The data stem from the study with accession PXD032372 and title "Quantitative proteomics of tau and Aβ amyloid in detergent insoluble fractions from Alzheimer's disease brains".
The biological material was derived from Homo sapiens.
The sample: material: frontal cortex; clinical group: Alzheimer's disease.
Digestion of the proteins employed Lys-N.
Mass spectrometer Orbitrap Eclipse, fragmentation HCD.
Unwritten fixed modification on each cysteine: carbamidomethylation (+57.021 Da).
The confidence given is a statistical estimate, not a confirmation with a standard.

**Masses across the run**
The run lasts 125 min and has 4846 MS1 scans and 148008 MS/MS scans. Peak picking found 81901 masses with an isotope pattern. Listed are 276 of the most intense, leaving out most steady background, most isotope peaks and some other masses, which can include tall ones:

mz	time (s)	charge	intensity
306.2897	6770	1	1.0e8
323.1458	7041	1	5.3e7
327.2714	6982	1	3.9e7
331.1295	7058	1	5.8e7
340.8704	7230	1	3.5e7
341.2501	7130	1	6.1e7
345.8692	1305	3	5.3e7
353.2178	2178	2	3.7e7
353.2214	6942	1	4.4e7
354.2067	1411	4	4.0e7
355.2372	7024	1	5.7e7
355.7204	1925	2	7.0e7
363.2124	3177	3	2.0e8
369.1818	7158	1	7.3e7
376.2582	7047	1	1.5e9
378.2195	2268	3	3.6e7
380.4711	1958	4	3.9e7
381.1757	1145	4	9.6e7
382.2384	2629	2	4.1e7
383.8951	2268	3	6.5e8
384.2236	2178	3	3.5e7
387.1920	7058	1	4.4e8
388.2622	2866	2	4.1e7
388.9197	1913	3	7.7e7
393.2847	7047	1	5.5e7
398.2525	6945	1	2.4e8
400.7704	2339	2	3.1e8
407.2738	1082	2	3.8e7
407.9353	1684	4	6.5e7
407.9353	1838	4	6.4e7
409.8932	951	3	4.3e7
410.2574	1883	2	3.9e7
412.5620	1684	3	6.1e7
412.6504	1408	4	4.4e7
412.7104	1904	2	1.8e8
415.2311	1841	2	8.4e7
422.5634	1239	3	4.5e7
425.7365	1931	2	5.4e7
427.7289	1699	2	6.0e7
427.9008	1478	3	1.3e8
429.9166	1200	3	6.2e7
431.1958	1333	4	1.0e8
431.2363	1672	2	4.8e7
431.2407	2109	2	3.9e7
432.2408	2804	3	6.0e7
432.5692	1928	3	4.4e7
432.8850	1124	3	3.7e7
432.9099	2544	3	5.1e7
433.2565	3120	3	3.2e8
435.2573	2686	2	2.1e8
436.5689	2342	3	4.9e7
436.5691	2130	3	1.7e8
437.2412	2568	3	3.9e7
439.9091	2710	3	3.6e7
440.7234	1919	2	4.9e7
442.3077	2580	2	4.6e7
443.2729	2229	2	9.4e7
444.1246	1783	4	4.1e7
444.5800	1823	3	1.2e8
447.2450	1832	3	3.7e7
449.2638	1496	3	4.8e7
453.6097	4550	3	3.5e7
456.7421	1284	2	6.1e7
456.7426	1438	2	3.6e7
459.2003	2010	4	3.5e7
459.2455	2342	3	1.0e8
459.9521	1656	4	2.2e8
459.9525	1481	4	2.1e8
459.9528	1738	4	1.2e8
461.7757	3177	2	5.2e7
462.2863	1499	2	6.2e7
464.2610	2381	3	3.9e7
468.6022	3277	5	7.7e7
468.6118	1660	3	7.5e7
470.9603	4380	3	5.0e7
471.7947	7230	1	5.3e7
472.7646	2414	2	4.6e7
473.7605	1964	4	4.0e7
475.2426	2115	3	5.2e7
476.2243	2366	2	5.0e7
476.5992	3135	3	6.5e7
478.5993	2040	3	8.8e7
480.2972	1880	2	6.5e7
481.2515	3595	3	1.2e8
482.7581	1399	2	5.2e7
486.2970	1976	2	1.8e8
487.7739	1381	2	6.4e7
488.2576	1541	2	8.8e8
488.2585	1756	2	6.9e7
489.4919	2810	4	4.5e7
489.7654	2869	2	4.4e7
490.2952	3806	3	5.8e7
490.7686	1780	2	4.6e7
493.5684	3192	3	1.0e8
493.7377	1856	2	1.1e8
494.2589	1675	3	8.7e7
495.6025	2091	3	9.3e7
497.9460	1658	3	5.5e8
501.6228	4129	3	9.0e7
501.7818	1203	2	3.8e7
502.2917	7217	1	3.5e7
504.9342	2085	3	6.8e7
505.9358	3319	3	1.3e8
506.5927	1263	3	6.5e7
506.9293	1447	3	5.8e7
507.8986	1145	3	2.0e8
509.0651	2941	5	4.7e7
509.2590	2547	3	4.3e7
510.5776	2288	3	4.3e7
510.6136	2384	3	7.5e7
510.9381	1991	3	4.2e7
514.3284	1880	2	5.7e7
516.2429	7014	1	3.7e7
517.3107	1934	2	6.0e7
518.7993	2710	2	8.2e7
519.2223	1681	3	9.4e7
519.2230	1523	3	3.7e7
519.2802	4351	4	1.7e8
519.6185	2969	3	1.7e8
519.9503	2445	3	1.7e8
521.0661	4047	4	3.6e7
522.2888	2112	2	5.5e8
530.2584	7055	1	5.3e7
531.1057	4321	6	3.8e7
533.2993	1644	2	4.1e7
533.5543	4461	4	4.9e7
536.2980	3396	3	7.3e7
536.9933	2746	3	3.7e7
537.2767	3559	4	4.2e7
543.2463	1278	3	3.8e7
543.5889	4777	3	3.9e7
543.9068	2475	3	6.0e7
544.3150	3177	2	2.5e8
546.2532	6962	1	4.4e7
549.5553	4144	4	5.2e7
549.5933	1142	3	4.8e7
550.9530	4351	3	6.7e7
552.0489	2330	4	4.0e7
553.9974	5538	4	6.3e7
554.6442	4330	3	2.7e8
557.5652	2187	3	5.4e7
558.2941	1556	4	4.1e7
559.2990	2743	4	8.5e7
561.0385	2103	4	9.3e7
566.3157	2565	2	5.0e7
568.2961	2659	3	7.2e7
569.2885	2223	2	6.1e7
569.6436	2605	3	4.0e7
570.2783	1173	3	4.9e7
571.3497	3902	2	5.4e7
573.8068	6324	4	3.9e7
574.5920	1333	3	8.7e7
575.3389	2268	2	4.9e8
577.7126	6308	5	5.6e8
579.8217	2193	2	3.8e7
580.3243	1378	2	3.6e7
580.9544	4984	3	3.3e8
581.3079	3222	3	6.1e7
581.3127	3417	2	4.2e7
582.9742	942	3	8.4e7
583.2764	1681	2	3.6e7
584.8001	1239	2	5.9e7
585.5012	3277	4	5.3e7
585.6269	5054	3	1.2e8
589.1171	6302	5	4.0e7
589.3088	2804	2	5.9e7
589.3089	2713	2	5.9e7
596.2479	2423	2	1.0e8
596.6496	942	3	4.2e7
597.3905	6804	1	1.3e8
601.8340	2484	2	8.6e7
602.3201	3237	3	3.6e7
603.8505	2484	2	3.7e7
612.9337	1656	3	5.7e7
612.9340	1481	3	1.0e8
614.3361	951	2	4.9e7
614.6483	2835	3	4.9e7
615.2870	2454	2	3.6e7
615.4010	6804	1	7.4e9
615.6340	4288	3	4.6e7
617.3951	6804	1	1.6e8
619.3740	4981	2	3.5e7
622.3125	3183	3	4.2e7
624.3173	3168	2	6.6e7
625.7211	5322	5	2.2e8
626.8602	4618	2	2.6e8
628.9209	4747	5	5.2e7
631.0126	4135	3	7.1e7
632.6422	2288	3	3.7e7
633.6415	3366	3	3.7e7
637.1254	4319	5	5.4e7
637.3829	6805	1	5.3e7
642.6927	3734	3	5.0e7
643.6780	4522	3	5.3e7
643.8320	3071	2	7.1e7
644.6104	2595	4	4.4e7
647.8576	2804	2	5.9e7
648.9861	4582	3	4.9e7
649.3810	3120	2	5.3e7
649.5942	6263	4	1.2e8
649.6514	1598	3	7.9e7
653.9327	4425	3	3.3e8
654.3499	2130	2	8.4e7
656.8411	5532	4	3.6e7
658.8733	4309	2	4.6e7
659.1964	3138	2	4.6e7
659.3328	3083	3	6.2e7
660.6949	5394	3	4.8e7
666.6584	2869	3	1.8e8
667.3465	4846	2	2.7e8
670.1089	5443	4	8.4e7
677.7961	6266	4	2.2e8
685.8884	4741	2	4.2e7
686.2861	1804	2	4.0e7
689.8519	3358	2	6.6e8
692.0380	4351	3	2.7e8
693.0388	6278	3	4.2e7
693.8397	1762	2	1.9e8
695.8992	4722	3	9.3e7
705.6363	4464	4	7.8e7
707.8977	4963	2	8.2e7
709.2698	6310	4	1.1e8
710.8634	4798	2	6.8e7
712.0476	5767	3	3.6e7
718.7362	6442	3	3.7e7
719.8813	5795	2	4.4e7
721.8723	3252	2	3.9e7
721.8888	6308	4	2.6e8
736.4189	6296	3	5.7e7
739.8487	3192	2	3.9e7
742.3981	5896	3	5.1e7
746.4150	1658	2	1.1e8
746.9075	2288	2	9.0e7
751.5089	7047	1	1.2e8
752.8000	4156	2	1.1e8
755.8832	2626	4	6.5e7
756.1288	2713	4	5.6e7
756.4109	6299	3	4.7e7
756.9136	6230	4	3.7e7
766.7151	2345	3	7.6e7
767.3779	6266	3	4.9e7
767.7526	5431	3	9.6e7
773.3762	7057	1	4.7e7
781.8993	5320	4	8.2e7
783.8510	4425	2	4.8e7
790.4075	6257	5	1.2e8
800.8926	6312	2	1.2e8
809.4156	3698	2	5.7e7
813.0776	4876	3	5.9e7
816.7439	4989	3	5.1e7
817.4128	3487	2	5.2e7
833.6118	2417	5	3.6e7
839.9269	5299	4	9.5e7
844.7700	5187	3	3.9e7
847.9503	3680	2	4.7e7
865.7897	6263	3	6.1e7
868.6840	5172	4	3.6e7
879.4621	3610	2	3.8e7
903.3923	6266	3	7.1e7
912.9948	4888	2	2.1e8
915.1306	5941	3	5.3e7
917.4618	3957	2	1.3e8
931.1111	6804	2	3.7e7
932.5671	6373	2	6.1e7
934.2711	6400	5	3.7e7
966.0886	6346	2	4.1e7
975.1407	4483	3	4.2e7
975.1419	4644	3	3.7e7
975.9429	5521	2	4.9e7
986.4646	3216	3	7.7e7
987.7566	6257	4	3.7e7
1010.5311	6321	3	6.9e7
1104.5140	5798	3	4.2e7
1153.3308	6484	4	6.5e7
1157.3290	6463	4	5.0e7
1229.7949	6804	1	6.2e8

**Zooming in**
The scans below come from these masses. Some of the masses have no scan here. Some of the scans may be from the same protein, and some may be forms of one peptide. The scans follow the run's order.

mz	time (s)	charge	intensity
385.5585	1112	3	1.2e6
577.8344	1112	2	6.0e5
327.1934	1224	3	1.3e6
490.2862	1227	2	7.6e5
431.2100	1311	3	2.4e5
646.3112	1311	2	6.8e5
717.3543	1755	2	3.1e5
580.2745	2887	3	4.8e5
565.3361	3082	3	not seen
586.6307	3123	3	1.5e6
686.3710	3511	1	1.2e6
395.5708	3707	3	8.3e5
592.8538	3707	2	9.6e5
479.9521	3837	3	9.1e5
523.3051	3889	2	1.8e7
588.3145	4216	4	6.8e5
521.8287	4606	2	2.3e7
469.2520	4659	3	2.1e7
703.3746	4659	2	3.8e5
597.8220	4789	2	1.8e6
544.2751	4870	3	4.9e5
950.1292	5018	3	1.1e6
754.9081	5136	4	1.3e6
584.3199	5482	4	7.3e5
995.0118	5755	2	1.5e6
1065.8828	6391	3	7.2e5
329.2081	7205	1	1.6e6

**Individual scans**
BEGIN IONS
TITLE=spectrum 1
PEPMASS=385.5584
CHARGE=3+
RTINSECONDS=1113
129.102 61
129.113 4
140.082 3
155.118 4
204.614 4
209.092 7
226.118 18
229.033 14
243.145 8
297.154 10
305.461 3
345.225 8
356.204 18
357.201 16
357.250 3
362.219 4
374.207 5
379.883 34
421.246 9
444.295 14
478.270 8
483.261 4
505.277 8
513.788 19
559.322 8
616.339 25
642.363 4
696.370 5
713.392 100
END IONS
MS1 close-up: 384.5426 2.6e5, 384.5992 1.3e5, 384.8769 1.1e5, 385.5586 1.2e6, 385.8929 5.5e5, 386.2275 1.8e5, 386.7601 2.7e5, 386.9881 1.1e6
Candidate: KANKPGDVVRA - high, 99%
From: Cytosol aminopeptidase (LAP3, P28838)
Interpreted peaks: y3+ 345.23, y4+ 444.30, y5+ 559.32, y6+ 616.34, y7+ 713.39, y7++ 357.20, y8++ 421.25, y9++ 478.27, y10++ 513.79, y7-NH3+ 696.37, y10-NH3++ 505.28, b3-NH3+ 297.15, parent-NH3+++ 379.88, int(NK) 243.15, R immonium 129.11

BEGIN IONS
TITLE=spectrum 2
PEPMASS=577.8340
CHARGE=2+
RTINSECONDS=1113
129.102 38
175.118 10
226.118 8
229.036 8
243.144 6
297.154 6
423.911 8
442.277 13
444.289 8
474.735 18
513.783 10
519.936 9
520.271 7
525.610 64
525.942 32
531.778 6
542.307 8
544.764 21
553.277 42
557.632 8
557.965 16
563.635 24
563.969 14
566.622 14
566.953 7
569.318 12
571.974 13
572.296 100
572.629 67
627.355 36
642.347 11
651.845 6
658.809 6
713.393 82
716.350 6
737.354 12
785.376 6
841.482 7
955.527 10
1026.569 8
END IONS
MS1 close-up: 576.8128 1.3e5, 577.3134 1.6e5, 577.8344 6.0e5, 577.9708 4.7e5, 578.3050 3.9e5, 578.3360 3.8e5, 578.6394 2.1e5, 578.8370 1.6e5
The same neutral mass as scan 1, at another charge and at about the same time. Recurring here: scan 1's y4+, y7+ and y10++.
Candidate: KANKPGDVVRA - high, 99%
From: Cytosol aminopeptidase (LAP3, P28838)
Interpreted peaks: y4+ 444.29, y7+ 713.39, y8+ 841.48, y9+ 955.53, y10+ 1026.57, y10++ 513.78, b4+ 442.28, b3-NH3+ 297.15, parent-NH3++ 569.32

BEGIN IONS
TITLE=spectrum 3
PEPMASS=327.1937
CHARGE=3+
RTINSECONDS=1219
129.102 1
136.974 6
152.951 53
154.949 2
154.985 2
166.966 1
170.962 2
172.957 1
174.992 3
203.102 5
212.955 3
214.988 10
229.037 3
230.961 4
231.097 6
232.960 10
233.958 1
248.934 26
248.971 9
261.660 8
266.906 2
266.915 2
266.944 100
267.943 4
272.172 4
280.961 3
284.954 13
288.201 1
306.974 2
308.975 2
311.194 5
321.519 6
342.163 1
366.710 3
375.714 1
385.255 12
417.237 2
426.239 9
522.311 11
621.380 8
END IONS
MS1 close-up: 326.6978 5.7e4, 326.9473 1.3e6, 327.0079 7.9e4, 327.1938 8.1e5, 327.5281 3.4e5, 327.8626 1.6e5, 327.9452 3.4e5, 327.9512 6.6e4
Candidate: KTEVHIRP - high, 99%
From: Cytosol aminopeptidase (LAP3, P28838)
Interpreted peaks: y2+ 272.17, y3+ 385.26, y4+ 522.31, y4++ 261.66, y5+ 621.38, y5++ 311.19, y6++ 375.71, y7++ 426.24, y6-H2O++ 366.71, y7-H2O++ 417.24, b3-NH3+ 342.16, parent-NH3+++ 321.52

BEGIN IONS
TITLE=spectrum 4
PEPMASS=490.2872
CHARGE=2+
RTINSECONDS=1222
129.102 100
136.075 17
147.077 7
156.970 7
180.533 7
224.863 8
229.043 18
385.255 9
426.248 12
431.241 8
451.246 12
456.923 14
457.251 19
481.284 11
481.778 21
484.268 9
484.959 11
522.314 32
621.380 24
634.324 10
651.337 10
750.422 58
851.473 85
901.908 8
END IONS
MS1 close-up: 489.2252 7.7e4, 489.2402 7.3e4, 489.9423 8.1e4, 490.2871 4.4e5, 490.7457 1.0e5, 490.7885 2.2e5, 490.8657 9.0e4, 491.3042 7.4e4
The same neutral mass as scan 3, at another charge and at about the same time. The peaks in common include that scan's y3+, y4+ and y5+.
Candidate: KTEVHIRP - high, 99%
From: Cytosol aminopeptidase (LAP3, P28838)
Interpreted peaks: y3+ 385.26, y4+ 522.31, y5+ 621.38, y6+ 750.42, y7+ 851.47, parent-H2O++ 481.28, parent-NH3++ 481.78

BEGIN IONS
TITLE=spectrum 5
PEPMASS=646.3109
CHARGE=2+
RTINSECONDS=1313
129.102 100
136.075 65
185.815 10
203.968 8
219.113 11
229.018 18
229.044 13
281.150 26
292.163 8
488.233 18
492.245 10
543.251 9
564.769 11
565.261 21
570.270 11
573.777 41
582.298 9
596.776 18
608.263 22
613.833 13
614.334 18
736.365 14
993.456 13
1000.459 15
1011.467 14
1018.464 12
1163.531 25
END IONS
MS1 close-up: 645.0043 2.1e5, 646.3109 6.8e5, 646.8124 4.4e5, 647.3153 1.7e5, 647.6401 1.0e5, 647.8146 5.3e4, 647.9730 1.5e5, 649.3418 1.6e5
Candidate: KYNSDKSSTYV - high, 99%
From: Cathepsin D (CTSD, P07339)
Interpreted peaks: y2+ 281.15, y9+ 1000.46, y10+ 1163.53, b2+ 292.16, b5+ 608.26, b6+ 736.37, b9+ 1011.47, b9-H2O+ 993.46, Y immonium 136.08

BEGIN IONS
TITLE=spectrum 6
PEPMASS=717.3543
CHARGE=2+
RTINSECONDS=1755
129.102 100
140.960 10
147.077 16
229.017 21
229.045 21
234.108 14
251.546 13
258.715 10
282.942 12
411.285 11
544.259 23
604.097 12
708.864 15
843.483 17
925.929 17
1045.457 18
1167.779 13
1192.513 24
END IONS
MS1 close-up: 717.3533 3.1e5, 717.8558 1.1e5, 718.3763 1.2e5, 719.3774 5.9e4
Candidate: KIFSGSSHQDLSQ - fairly high, 90%
From: Ribose-phosphate pyrophosphokinase 1 (PRPS1, P60891) (or a close relative)
Interpreted peaks: y1+ 147.08, y2+ 234.11, y10+ 1045.46, y11+ 1192.51, b10++ 544.26

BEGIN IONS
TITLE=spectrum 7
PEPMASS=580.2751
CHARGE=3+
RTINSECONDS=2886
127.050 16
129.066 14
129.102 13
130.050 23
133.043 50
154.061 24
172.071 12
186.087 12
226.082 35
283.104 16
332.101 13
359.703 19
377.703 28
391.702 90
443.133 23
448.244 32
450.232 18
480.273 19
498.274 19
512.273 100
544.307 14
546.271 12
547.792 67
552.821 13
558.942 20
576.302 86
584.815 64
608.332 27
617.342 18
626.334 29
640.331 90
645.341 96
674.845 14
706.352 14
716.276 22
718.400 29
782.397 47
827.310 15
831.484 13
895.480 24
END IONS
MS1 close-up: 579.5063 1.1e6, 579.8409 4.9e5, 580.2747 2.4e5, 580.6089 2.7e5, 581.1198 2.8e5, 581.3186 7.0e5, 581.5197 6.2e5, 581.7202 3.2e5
Candidate: QGGGVGGFGGGRGFGVGSTGA - very low, 35%
Interpreted peaks: b2+ 186.09, y2-H2O+ 129.07, b3-NH3+ 226.08, b4-NH3+ 283.10

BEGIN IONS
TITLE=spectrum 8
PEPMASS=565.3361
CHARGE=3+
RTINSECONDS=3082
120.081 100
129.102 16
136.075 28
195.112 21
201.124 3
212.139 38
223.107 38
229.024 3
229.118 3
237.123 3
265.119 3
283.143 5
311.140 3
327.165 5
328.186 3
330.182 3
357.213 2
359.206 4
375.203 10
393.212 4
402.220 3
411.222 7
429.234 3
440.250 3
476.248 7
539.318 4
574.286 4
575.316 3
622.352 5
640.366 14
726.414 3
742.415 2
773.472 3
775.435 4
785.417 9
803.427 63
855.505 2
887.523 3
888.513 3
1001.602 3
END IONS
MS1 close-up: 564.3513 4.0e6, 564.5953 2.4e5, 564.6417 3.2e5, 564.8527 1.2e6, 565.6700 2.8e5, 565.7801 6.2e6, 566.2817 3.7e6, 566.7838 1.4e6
Candidate: KLRETLNISGPPLKAG - low, 60%
From: Cytosol aminopeptidase (LAP3, P28838), if the peptide is right
Interpreted peaks: y8+ 726.41, b7+ 855.51, y7-NH3+ 622.35

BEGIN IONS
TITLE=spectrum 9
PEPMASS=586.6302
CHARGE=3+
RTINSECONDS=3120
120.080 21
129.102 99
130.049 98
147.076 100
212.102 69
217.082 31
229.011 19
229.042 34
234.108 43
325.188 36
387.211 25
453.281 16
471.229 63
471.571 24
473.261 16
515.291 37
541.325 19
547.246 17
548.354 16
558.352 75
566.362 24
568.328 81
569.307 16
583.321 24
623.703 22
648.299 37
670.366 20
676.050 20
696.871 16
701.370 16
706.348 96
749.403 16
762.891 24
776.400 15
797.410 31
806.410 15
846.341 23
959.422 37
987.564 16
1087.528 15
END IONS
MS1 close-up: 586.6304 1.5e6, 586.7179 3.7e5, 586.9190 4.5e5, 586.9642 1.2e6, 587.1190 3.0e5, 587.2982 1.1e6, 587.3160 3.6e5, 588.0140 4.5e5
Against scan 6, this peptide measures about 324.17 Da heavier. The peaks in common include that scan's y1+ and y2+. Shifted by that mass, divided by the ion's charge: scan 6's b10++ to 706.35 (b13++ here).
Candidate: PNIKIFSGSSHQDLSQ - fairly high, 90%
From: Ribose-phosphate pyrophosphokinase 1 (PRPS1, P60891) (or a close relative)
Interpreted peaks: y1+ 147.08, y2+ 234.11, b2+ 212.10, b3+ 325.19, b4+ 453.28, b5+ 566.36, b13++ 706.35, b14++ 762.89, b15++ 806.41, y1-NH3+ 130.05, y2-NH3+ 217.08, b5-H2O+ 548.35, b15-H2O++ 797.41, F immonium 120.08

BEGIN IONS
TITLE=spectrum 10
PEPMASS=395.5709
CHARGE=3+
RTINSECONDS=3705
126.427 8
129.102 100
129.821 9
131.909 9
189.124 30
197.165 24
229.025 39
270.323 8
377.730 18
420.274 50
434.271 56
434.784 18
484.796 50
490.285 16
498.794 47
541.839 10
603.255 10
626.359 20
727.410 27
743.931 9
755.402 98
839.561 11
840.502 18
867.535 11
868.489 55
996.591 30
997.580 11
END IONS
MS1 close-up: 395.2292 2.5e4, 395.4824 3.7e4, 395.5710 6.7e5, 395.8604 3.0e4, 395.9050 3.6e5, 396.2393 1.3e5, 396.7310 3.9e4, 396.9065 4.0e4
Candidate: KIADRLGLELG - fairly high, 90%
From: Ribose-phosphate pyrophosphokinase 1 (PRPS1, P60891) (or a close relative)
Interpreted peaks: y2+ 189.12, b7++ 377.73, b8+ 867.54, b8++ 434.27, b9+ 996.59, b9++ 498.79, b9-NH3++ 490.29

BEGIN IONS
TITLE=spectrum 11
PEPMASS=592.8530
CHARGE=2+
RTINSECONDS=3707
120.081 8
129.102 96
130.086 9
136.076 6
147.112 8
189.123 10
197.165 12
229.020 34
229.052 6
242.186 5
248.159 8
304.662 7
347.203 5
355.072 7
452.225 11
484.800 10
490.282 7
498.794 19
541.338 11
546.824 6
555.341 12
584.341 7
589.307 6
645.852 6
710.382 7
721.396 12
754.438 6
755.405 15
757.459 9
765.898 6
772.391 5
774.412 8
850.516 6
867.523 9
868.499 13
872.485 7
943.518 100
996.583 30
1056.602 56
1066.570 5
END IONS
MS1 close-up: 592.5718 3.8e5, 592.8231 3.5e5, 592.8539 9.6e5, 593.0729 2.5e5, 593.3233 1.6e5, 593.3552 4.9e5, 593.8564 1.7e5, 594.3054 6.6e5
Same neutral mass as scan 10, at another charge and at about the same time. Shared peaks include scan 10's b9+, b9++ and y2+.
Candidate: KIADRLGLELG - high, 99%
From: Ribose-phosphate pyrophosphokinase 1 (PRPS1, P60891) (or a close relative)
Interpreted peaks: y2+ 189.12, y7+ 757.46, y8+ 872.49, y9+ 943.52, y10+ 1056.60, b2+ 242.19, b9+ 996.58, b9++ 498.79, b10++ 555.34, b8-NH3+ 850.52, b9-NH3++ 490.28, b10-NH3++ 546.82

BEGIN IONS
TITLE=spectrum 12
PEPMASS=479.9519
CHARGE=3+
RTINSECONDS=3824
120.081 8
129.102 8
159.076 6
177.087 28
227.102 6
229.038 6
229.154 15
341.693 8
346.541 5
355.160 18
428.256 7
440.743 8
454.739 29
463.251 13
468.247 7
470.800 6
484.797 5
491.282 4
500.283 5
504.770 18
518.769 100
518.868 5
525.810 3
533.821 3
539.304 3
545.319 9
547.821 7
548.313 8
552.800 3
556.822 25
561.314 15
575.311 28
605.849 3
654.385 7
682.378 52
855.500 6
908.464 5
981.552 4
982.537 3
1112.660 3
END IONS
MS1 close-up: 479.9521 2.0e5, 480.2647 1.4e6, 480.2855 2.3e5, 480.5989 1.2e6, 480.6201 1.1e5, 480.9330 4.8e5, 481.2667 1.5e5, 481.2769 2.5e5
Candidate: KLRETLNISGPPL - fairly high, 90%
From: Cytosol aminopeptidase (LAP3, P28838)
Interpreted peaks: y2+ 229.15, b7+ 855.50, b7++ 428.26, b8++ 484.80, b10++ 556.82, b10-H2O++ 547.82, b10-NH3++ 548.31

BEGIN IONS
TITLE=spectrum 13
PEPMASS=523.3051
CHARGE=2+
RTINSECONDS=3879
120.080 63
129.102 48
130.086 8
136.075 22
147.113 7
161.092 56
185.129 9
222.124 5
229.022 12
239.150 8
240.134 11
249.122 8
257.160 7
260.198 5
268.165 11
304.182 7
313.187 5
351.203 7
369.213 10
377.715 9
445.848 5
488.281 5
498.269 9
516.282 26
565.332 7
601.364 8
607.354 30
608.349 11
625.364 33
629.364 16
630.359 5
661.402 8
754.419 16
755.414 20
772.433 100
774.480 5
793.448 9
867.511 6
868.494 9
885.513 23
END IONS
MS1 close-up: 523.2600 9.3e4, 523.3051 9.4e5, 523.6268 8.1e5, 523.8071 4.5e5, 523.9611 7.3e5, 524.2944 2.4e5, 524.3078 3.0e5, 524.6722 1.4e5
Candidate: KQPGITFIAA - fairly high, 90%
From: Cathepsin D (CTSD, P07339)
Interpreted peaks: y2+ 161.09, b2+ 257.16, b6+ 625.36, b6++ 313.19, b7+ 772.43, b8+ 885.51, b2-H2O+ 239.15, b2-NH3+ 240.13, b6-H2O+ 607.35, b6-H2O++ 304.18, b7-H2O+ 754.42, b7-NH3+ 755.41, b7-H2O++ 377.72, b8-H2O+ 867.51, b8-NH3+ 868.49, int(IA) 185.13, int(TF) 249.12, int(PGI) 268.17, int(PGIT) 369.21, int(PGITF) 516.28, int(PGITFI) 629.36, F immonium 120.08

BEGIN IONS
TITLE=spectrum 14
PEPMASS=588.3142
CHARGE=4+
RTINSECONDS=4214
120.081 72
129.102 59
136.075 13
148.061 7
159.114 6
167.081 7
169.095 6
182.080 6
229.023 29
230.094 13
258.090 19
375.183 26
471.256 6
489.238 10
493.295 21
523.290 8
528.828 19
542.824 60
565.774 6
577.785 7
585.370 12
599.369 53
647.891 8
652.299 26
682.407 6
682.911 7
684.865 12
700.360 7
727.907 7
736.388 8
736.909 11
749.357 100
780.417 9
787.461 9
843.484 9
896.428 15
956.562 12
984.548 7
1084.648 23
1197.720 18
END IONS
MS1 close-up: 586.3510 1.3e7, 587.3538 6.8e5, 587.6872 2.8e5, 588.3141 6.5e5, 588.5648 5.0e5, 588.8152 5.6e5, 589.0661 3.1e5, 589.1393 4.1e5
Candidate: KIASASRVTAVIPCFPYARQD - fairly high, 90%
From: Ribose-phosphate pyrophosphokinase 1 (PRPS1, P60891) (or a close relative)
Interpreted peaks: y4+ 489.24, y5+ 652.30, y6+ 749.36, y6++ 375.18, y7+ 896.43, b10++ 493.30, b11+ 1084.65, b11++ 542.82, b12+ 1197.72, b12++ 599.37, b13++ 647.89, b14++ 727.91, int(PC-CO) 230.09, int(PC) 258.09, F immonium 120.08, Y immonium 136.08

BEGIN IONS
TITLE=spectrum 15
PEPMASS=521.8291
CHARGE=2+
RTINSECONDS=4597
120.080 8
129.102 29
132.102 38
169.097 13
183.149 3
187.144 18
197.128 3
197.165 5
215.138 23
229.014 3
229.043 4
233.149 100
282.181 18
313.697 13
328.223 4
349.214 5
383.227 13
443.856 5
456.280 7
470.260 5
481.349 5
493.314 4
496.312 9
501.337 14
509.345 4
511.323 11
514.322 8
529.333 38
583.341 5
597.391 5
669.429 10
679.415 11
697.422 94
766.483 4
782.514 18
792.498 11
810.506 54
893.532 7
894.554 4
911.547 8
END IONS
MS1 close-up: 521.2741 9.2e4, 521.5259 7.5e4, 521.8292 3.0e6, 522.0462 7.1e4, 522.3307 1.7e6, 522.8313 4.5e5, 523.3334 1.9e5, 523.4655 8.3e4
Candidate: KVSTLPAITL - high, 99%
From: Cathepsin D (CTSD, P07339)
Interpreted peaks: y1+ 132.10, y2+ 233.15, y5+ 514.32, b5+ 529.33, b6++ 313.70, b7+ 697.42, b7++ 349.21, b8+ 810.51, b9+ 911.55, b9++ 456.28, y2-H2O+ 215.14, y3-H2O+ 328.22, y5-H2O+ 496.31, b5-H2O+ 511.32, b7-H2O+ 679.42, b8-H2O+ 792.50, a5+ 501.34, a7+ 669.43, a8+ 782.51, int(PA) 169.10, int(LPA) 282.18, int(TLPA) 383.23

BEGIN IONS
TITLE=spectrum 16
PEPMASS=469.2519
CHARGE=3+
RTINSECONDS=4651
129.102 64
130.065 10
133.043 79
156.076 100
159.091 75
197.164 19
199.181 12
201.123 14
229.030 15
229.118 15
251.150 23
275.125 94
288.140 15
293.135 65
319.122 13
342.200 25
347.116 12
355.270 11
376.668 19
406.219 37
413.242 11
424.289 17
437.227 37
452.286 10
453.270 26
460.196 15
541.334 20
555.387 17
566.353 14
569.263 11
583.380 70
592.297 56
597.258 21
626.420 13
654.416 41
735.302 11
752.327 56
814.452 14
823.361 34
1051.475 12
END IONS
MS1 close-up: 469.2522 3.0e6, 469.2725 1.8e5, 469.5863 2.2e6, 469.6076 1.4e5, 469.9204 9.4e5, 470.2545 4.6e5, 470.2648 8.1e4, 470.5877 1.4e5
Candidate: KLLDIACWIHH - high, 99%
From: Cathepsin D (CTSD, P07339)
Interpreted peaks: y1+ 156.08, y2+ 293.14, y3+ 406.22, y4+ 592.30, y5+ 752.33, y5++ 376.67, y6+ 823.36, y8+ 1051.48, b3+ 355.27, b5+ 583.38, b6+ 654.42, b7+ 814.45, y2-H2O+ 275.13, b4-H2O+ 452.29, b4-NH3+ 453.27, b5-NH3+ 566.35, a5+ 555.39, a6+ 626.42, int(LD-CO) 201.12, int(LD) 229.12, int(IH) 251.15, int(CW-CO) 319.12, int(LLD) 342.20, int(CW) 347.12, int(LDIA) 413.24, int(WIH) 437.23, int(CWIH) 597.26, C(cam) immonium 133.04, W immonium 159.09

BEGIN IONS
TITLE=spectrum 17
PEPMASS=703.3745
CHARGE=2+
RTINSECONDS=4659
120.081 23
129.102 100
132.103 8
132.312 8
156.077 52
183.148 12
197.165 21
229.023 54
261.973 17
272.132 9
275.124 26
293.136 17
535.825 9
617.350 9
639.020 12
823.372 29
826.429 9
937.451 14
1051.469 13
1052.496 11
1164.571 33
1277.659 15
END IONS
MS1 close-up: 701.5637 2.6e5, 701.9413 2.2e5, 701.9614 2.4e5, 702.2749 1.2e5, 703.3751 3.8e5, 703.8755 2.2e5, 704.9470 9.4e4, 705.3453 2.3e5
Same neutral mass as scan 16, at another charge and at about the same time. The peaks in common include scan 16's y1+, y2+, y6+ and y8+.
Candidate: KLLDIACWIHH - fairly high, 90%; alternatively KLLGTSADVDIHH - very low, 5%
The fragments do not clearly separate these candidates.
From: Cathepsin D (CTSD, P07339)
Interpreted peaks (best match): y1+ 156.08, y2+ 293.14, y6+ 823.37, y8+ 1051.47, y9+ 1164.57, y10+ 1277.66, y2-H2O+ 275.12

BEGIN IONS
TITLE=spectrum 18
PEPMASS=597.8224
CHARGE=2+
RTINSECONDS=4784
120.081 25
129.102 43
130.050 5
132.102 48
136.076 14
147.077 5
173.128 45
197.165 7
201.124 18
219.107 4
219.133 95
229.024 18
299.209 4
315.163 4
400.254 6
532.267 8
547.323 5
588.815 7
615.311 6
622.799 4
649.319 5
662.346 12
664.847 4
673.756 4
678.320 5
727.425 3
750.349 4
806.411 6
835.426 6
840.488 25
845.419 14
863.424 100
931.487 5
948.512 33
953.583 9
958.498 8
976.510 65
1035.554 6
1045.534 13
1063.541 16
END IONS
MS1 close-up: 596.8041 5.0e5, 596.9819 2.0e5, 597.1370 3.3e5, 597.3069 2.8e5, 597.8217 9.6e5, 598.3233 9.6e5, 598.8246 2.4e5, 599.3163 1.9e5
Candidate: KGITFDSGGISI - high, 99%
From: Cytosol aminopeptidase (LAP3, P28838)
Interpreted peaks: y1+ 132.10, y2+ 219.13, b3+ 299.21, b4+ 400.25, b5+ 547.32, b6+ 662.35, b8+ 806.41, b9+ 863.42, b10+ 976.51, b11+ 1063.54, y2-H2O+ 201.12, b9-H2O+ 845.42, b10-H2O+ 958.50, b11-H2O+ 1045.53, a9+ 835.43, a10+ 948.51, parent-H2O++ 588.82, int(SGGI) 315.16, F immonium 120.08

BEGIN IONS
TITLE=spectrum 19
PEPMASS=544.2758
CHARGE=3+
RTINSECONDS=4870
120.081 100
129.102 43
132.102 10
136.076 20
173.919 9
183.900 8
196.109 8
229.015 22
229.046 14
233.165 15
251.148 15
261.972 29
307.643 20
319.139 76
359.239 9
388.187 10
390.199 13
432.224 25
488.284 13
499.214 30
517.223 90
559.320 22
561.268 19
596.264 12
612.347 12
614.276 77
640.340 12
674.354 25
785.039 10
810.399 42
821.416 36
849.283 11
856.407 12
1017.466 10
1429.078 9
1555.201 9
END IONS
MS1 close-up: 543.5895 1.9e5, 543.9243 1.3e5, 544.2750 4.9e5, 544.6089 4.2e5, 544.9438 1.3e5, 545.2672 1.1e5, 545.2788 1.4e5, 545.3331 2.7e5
Candidate: KGSDEPPVFLEIHY - high, 99%
From: Cytosol aminopeptidase (LAP3, P28838)
Interpreted peaks: y2+ 319.14, y3+ 432.22, y4+ 561.27, y5+ 674.35, y6+ 821.42, b4+ 388.19, b5+ 517.22, b6+ 614.28, b6++ 307.64, b8+ 810.40, b5-H2O+ 499.21, b6-H2O+ 596.26, int(IH) 251.15, F immonium 120.08, Y immonium 136.08

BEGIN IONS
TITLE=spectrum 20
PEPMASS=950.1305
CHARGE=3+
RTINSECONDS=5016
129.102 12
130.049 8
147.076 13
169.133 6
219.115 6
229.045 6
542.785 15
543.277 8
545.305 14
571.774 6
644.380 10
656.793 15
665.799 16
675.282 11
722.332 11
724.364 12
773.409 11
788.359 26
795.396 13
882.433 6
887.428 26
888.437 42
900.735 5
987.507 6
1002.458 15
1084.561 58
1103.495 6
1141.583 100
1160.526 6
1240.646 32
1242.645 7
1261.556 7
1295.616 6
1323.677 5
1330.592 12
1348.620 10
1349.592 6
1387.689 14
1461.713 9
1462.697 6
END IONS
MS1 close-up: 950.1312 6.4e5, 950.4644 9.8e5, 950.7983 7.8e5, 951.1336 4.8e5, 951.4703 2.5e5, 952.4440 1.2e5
Candidate: KEGCEAIVDTGTSLM[+15.9949]VGPVDEVRELQ - high, 99%
From: Cathepsin D (CTSD, P07339)
Interpreted peaks: y1+ 147.08, y4+ 545.31, y5+ 644.38, y6+ 773.41, y7+ 888.44, y8+ 987.51, y9+ 1084.56, y9++ 542.79, y10+ 1141.58, y11+ 1240.65, y12+ 1387.69, b6+ 675.28, b7+ 788.36, b8+ 887.43, b9+ 1002.46, b10+ 1103.50, b11+ 1160.53, b12+ 1261.56, b13+ 1348.62, b14+ 1461.71, y1-NH3+ 130.05, b13-H2O+ 1330.59, b13-H2O++ 665.80, b14-H2O++ 722.33

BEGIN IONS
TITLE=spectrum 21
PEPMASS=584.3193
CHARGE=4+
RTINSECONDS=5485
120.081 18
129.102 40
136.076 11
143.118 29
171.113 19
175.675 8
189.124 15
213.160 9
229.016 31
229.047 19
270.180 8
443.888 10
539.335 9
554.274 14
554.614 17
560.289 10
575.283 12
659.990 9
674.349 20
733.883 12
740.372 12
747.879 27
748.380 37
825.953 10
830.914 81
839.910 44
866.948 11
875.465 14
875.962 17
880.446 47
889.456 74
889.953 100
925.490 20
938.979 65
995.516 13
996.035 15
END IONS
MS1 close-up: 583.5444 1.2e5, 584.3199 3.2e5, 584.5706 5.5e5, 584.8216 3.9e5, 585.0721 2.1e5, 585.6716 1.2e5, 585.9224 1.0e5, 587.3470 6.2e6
Candidate: KTRTFYGLHQDFPSVVLVGLG - fairly high, 90%
From: Cytosol aminopeptidase (LAP3, P28838)
Interpreted peaks: y2+ 189.12, b11++ 674.35, b12++ 747.88, b14++ 839.91, b14+++ 560.29, b15++ 889.46, b16++ 938.98, b17++ 995.52, y2-H2O+ 171.11, b14-H2O++ 830.91, b15-H2O++ 880.45, int(VL) 213.16, int(LVG) 270.18, F immonium 120.08, Y immonium 136.08, b12++ isotope 748.38, b15++ isotope 889.95

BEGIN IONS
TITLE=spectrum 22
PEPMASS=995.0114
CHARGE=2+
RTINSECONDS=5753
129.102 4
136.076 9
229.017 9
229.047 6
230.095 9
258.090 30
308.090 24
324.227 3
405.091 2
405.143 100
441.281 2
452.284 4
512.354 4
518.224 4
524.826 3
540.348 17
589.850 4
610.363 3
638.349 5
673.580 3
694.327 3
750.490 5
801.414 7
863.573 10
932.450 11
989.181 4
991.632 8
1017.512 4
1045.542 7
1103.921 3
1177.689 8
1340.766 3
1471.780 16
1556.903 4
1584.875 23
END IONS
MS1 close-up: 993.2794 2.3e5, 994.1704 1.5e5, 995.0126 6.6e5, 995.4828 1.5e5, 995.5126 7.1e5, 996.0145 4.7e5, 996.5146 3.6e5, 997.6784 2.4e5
Candidate: KAIGAVPLIQGEYMIPCE - high, 99%
From: Cathepsin D (CTSD, P07339)
Interpreted peaks: y2+ 308.09, y3+ 405.14, y4+ 518.22, b5+ 441.28, b6+ 540.35, b8+ 750.49, b9+ 863.57, b10+ 991.63, b11++ 524.83, b12+ 1177.69, b13+ 1340.77, b14+ 1471.78, b15+ 1584.88, a6+ 512.35, int(PC-CO) 230.10, int(PC) 258.09, int(PLI) 324.23, int(PLIQ) 452.28, int(PLIQGE) 638.35, Y immonium 136.08

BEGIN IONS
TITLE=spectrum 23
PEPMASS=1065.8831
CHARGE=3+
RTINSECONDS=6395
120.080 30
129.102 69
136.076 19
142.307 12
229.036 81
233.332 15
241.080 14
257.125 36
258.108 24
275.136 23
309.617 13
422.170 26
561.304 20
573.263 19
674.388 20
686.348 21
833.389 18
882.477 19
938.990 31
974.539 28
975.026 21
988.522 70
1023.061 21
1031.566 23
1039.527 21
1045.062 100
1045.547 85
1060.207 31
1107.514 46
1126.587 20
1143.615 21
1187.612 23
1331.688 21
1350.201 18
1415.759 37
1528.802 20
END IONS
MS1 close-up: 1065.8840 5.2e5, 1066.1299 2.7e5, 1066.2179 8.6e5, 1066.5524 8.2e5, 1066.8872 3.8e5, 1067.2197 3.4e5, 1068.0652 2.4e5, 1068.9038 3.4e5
Candidate: KFDGILGMAYPRISVNNVLPVFDNLM[+15.9949]QQ - fairly high, 90%
From: Cathepsin D (CTSD, P07339)
Interpreted peaks: y2+ 275.14, y3+ 422.17, y9+ 1107.51, b5+ 561.30, b6+ 674.39, b17++ 938.99, b18++ 988.52, b19++ 1045.06, y2-H2O+ 257.13, y2-NH3+ 258.11, b12-H2O+ 1331.69, parent-NH3+++ 1060.21, int(PVFDN) 573.26, int(PVFDNL) 686.35, F immonium 120.08, Y immonium 136.08

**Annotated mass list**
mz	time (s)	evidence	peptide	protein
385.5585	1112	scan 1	KANKPGDVVRA	LAP3
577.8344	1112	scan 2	KANKPGDVVRA	LAP3
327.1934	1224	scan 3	KTEVHIRP	LAP3
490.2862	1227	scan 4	KTEVHIRP	LAP3
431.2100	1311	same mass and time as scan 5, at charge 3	KYNSDKSSTYV	CTSD
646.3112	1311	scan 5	KYNSDKSSTYV	CTSD
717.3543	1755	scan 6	KIFSGSSHQDLSQ	PRPS1 (or a close relative)
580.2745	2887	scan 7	QGGGVGGFGGGRGFGVGSTGA (only a guess)	-
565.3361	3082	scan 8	KLRETLNISGPPLKAG (uncertain)	LAP3, if the peptide is right
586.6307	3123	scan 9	PNIKIFSGSSHQDLSQ	PRPS1 (or a close relative)
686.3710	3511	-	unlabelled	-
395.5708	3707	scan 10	KIADRLGLELG	PRPS1 (or a close relative)
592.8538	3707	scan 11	KIADRLGLELG	PRPS1 (or a close relative)
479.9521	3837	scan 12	KLRETLNISGPPL	LAP3
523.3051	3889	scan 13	KQPGITFIAA	CTSD
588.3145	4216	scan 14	KIASASRVTAVIPCFPYARQD	PRPS1 (or a close relative)
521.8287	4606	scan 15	KVSTLPAITL	CTSD
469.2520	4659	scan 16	KLLDIACWIHH	CTSD
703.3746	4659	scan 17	KLLDIACWIHH	CTSD
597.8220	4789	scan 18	KGITFDSGGISI	LAP3
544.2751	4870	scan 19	KGSDEPPVFLEIHY	LAP3
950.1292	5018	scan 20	KEGCEAIVDTGTSLM[+15.9949]VGPVDEVRELQ	CTSD
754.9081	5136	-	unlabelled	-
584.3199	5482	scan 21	KTRTFYGLHQDFPSVVLVGLG	LAP3
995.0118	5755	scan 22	KAIGAVPLIQGEYMIPCE	CTSD
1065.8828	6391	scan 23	KFDGILGMAYPRISVNNVLPVFDNLM[+15.9949]QQ	CTSD
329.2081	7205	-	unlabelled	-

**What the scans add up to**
- Scans 1, 2, 3, 4, 12, 18, 19 and 21: 6 peptides of Cytosol aminopeptidase (LAP3, P28838). These scans cover residues 66-78, 82-102, 229-236, 253-266, 282-293 and 342-352 of its 519 residues. Scan 8 may belong here too.
- Scans 5, 13, 15, 16, 17, 20, 22 and 23: 7 peptides of Cathepsin D (CTSD, P07339). These scans cover residues 111-132, 184-221 and 287-340 of its 412 residues.
- Scans 6, 9, 10, 11 and 14: 4 peptides of Ribose-phosphate pyrophosphokinase 1 (PRPS1, P60891). These scans cover residues 2-28 and 78-98 of its 318 residues. Each could also come from a close relative.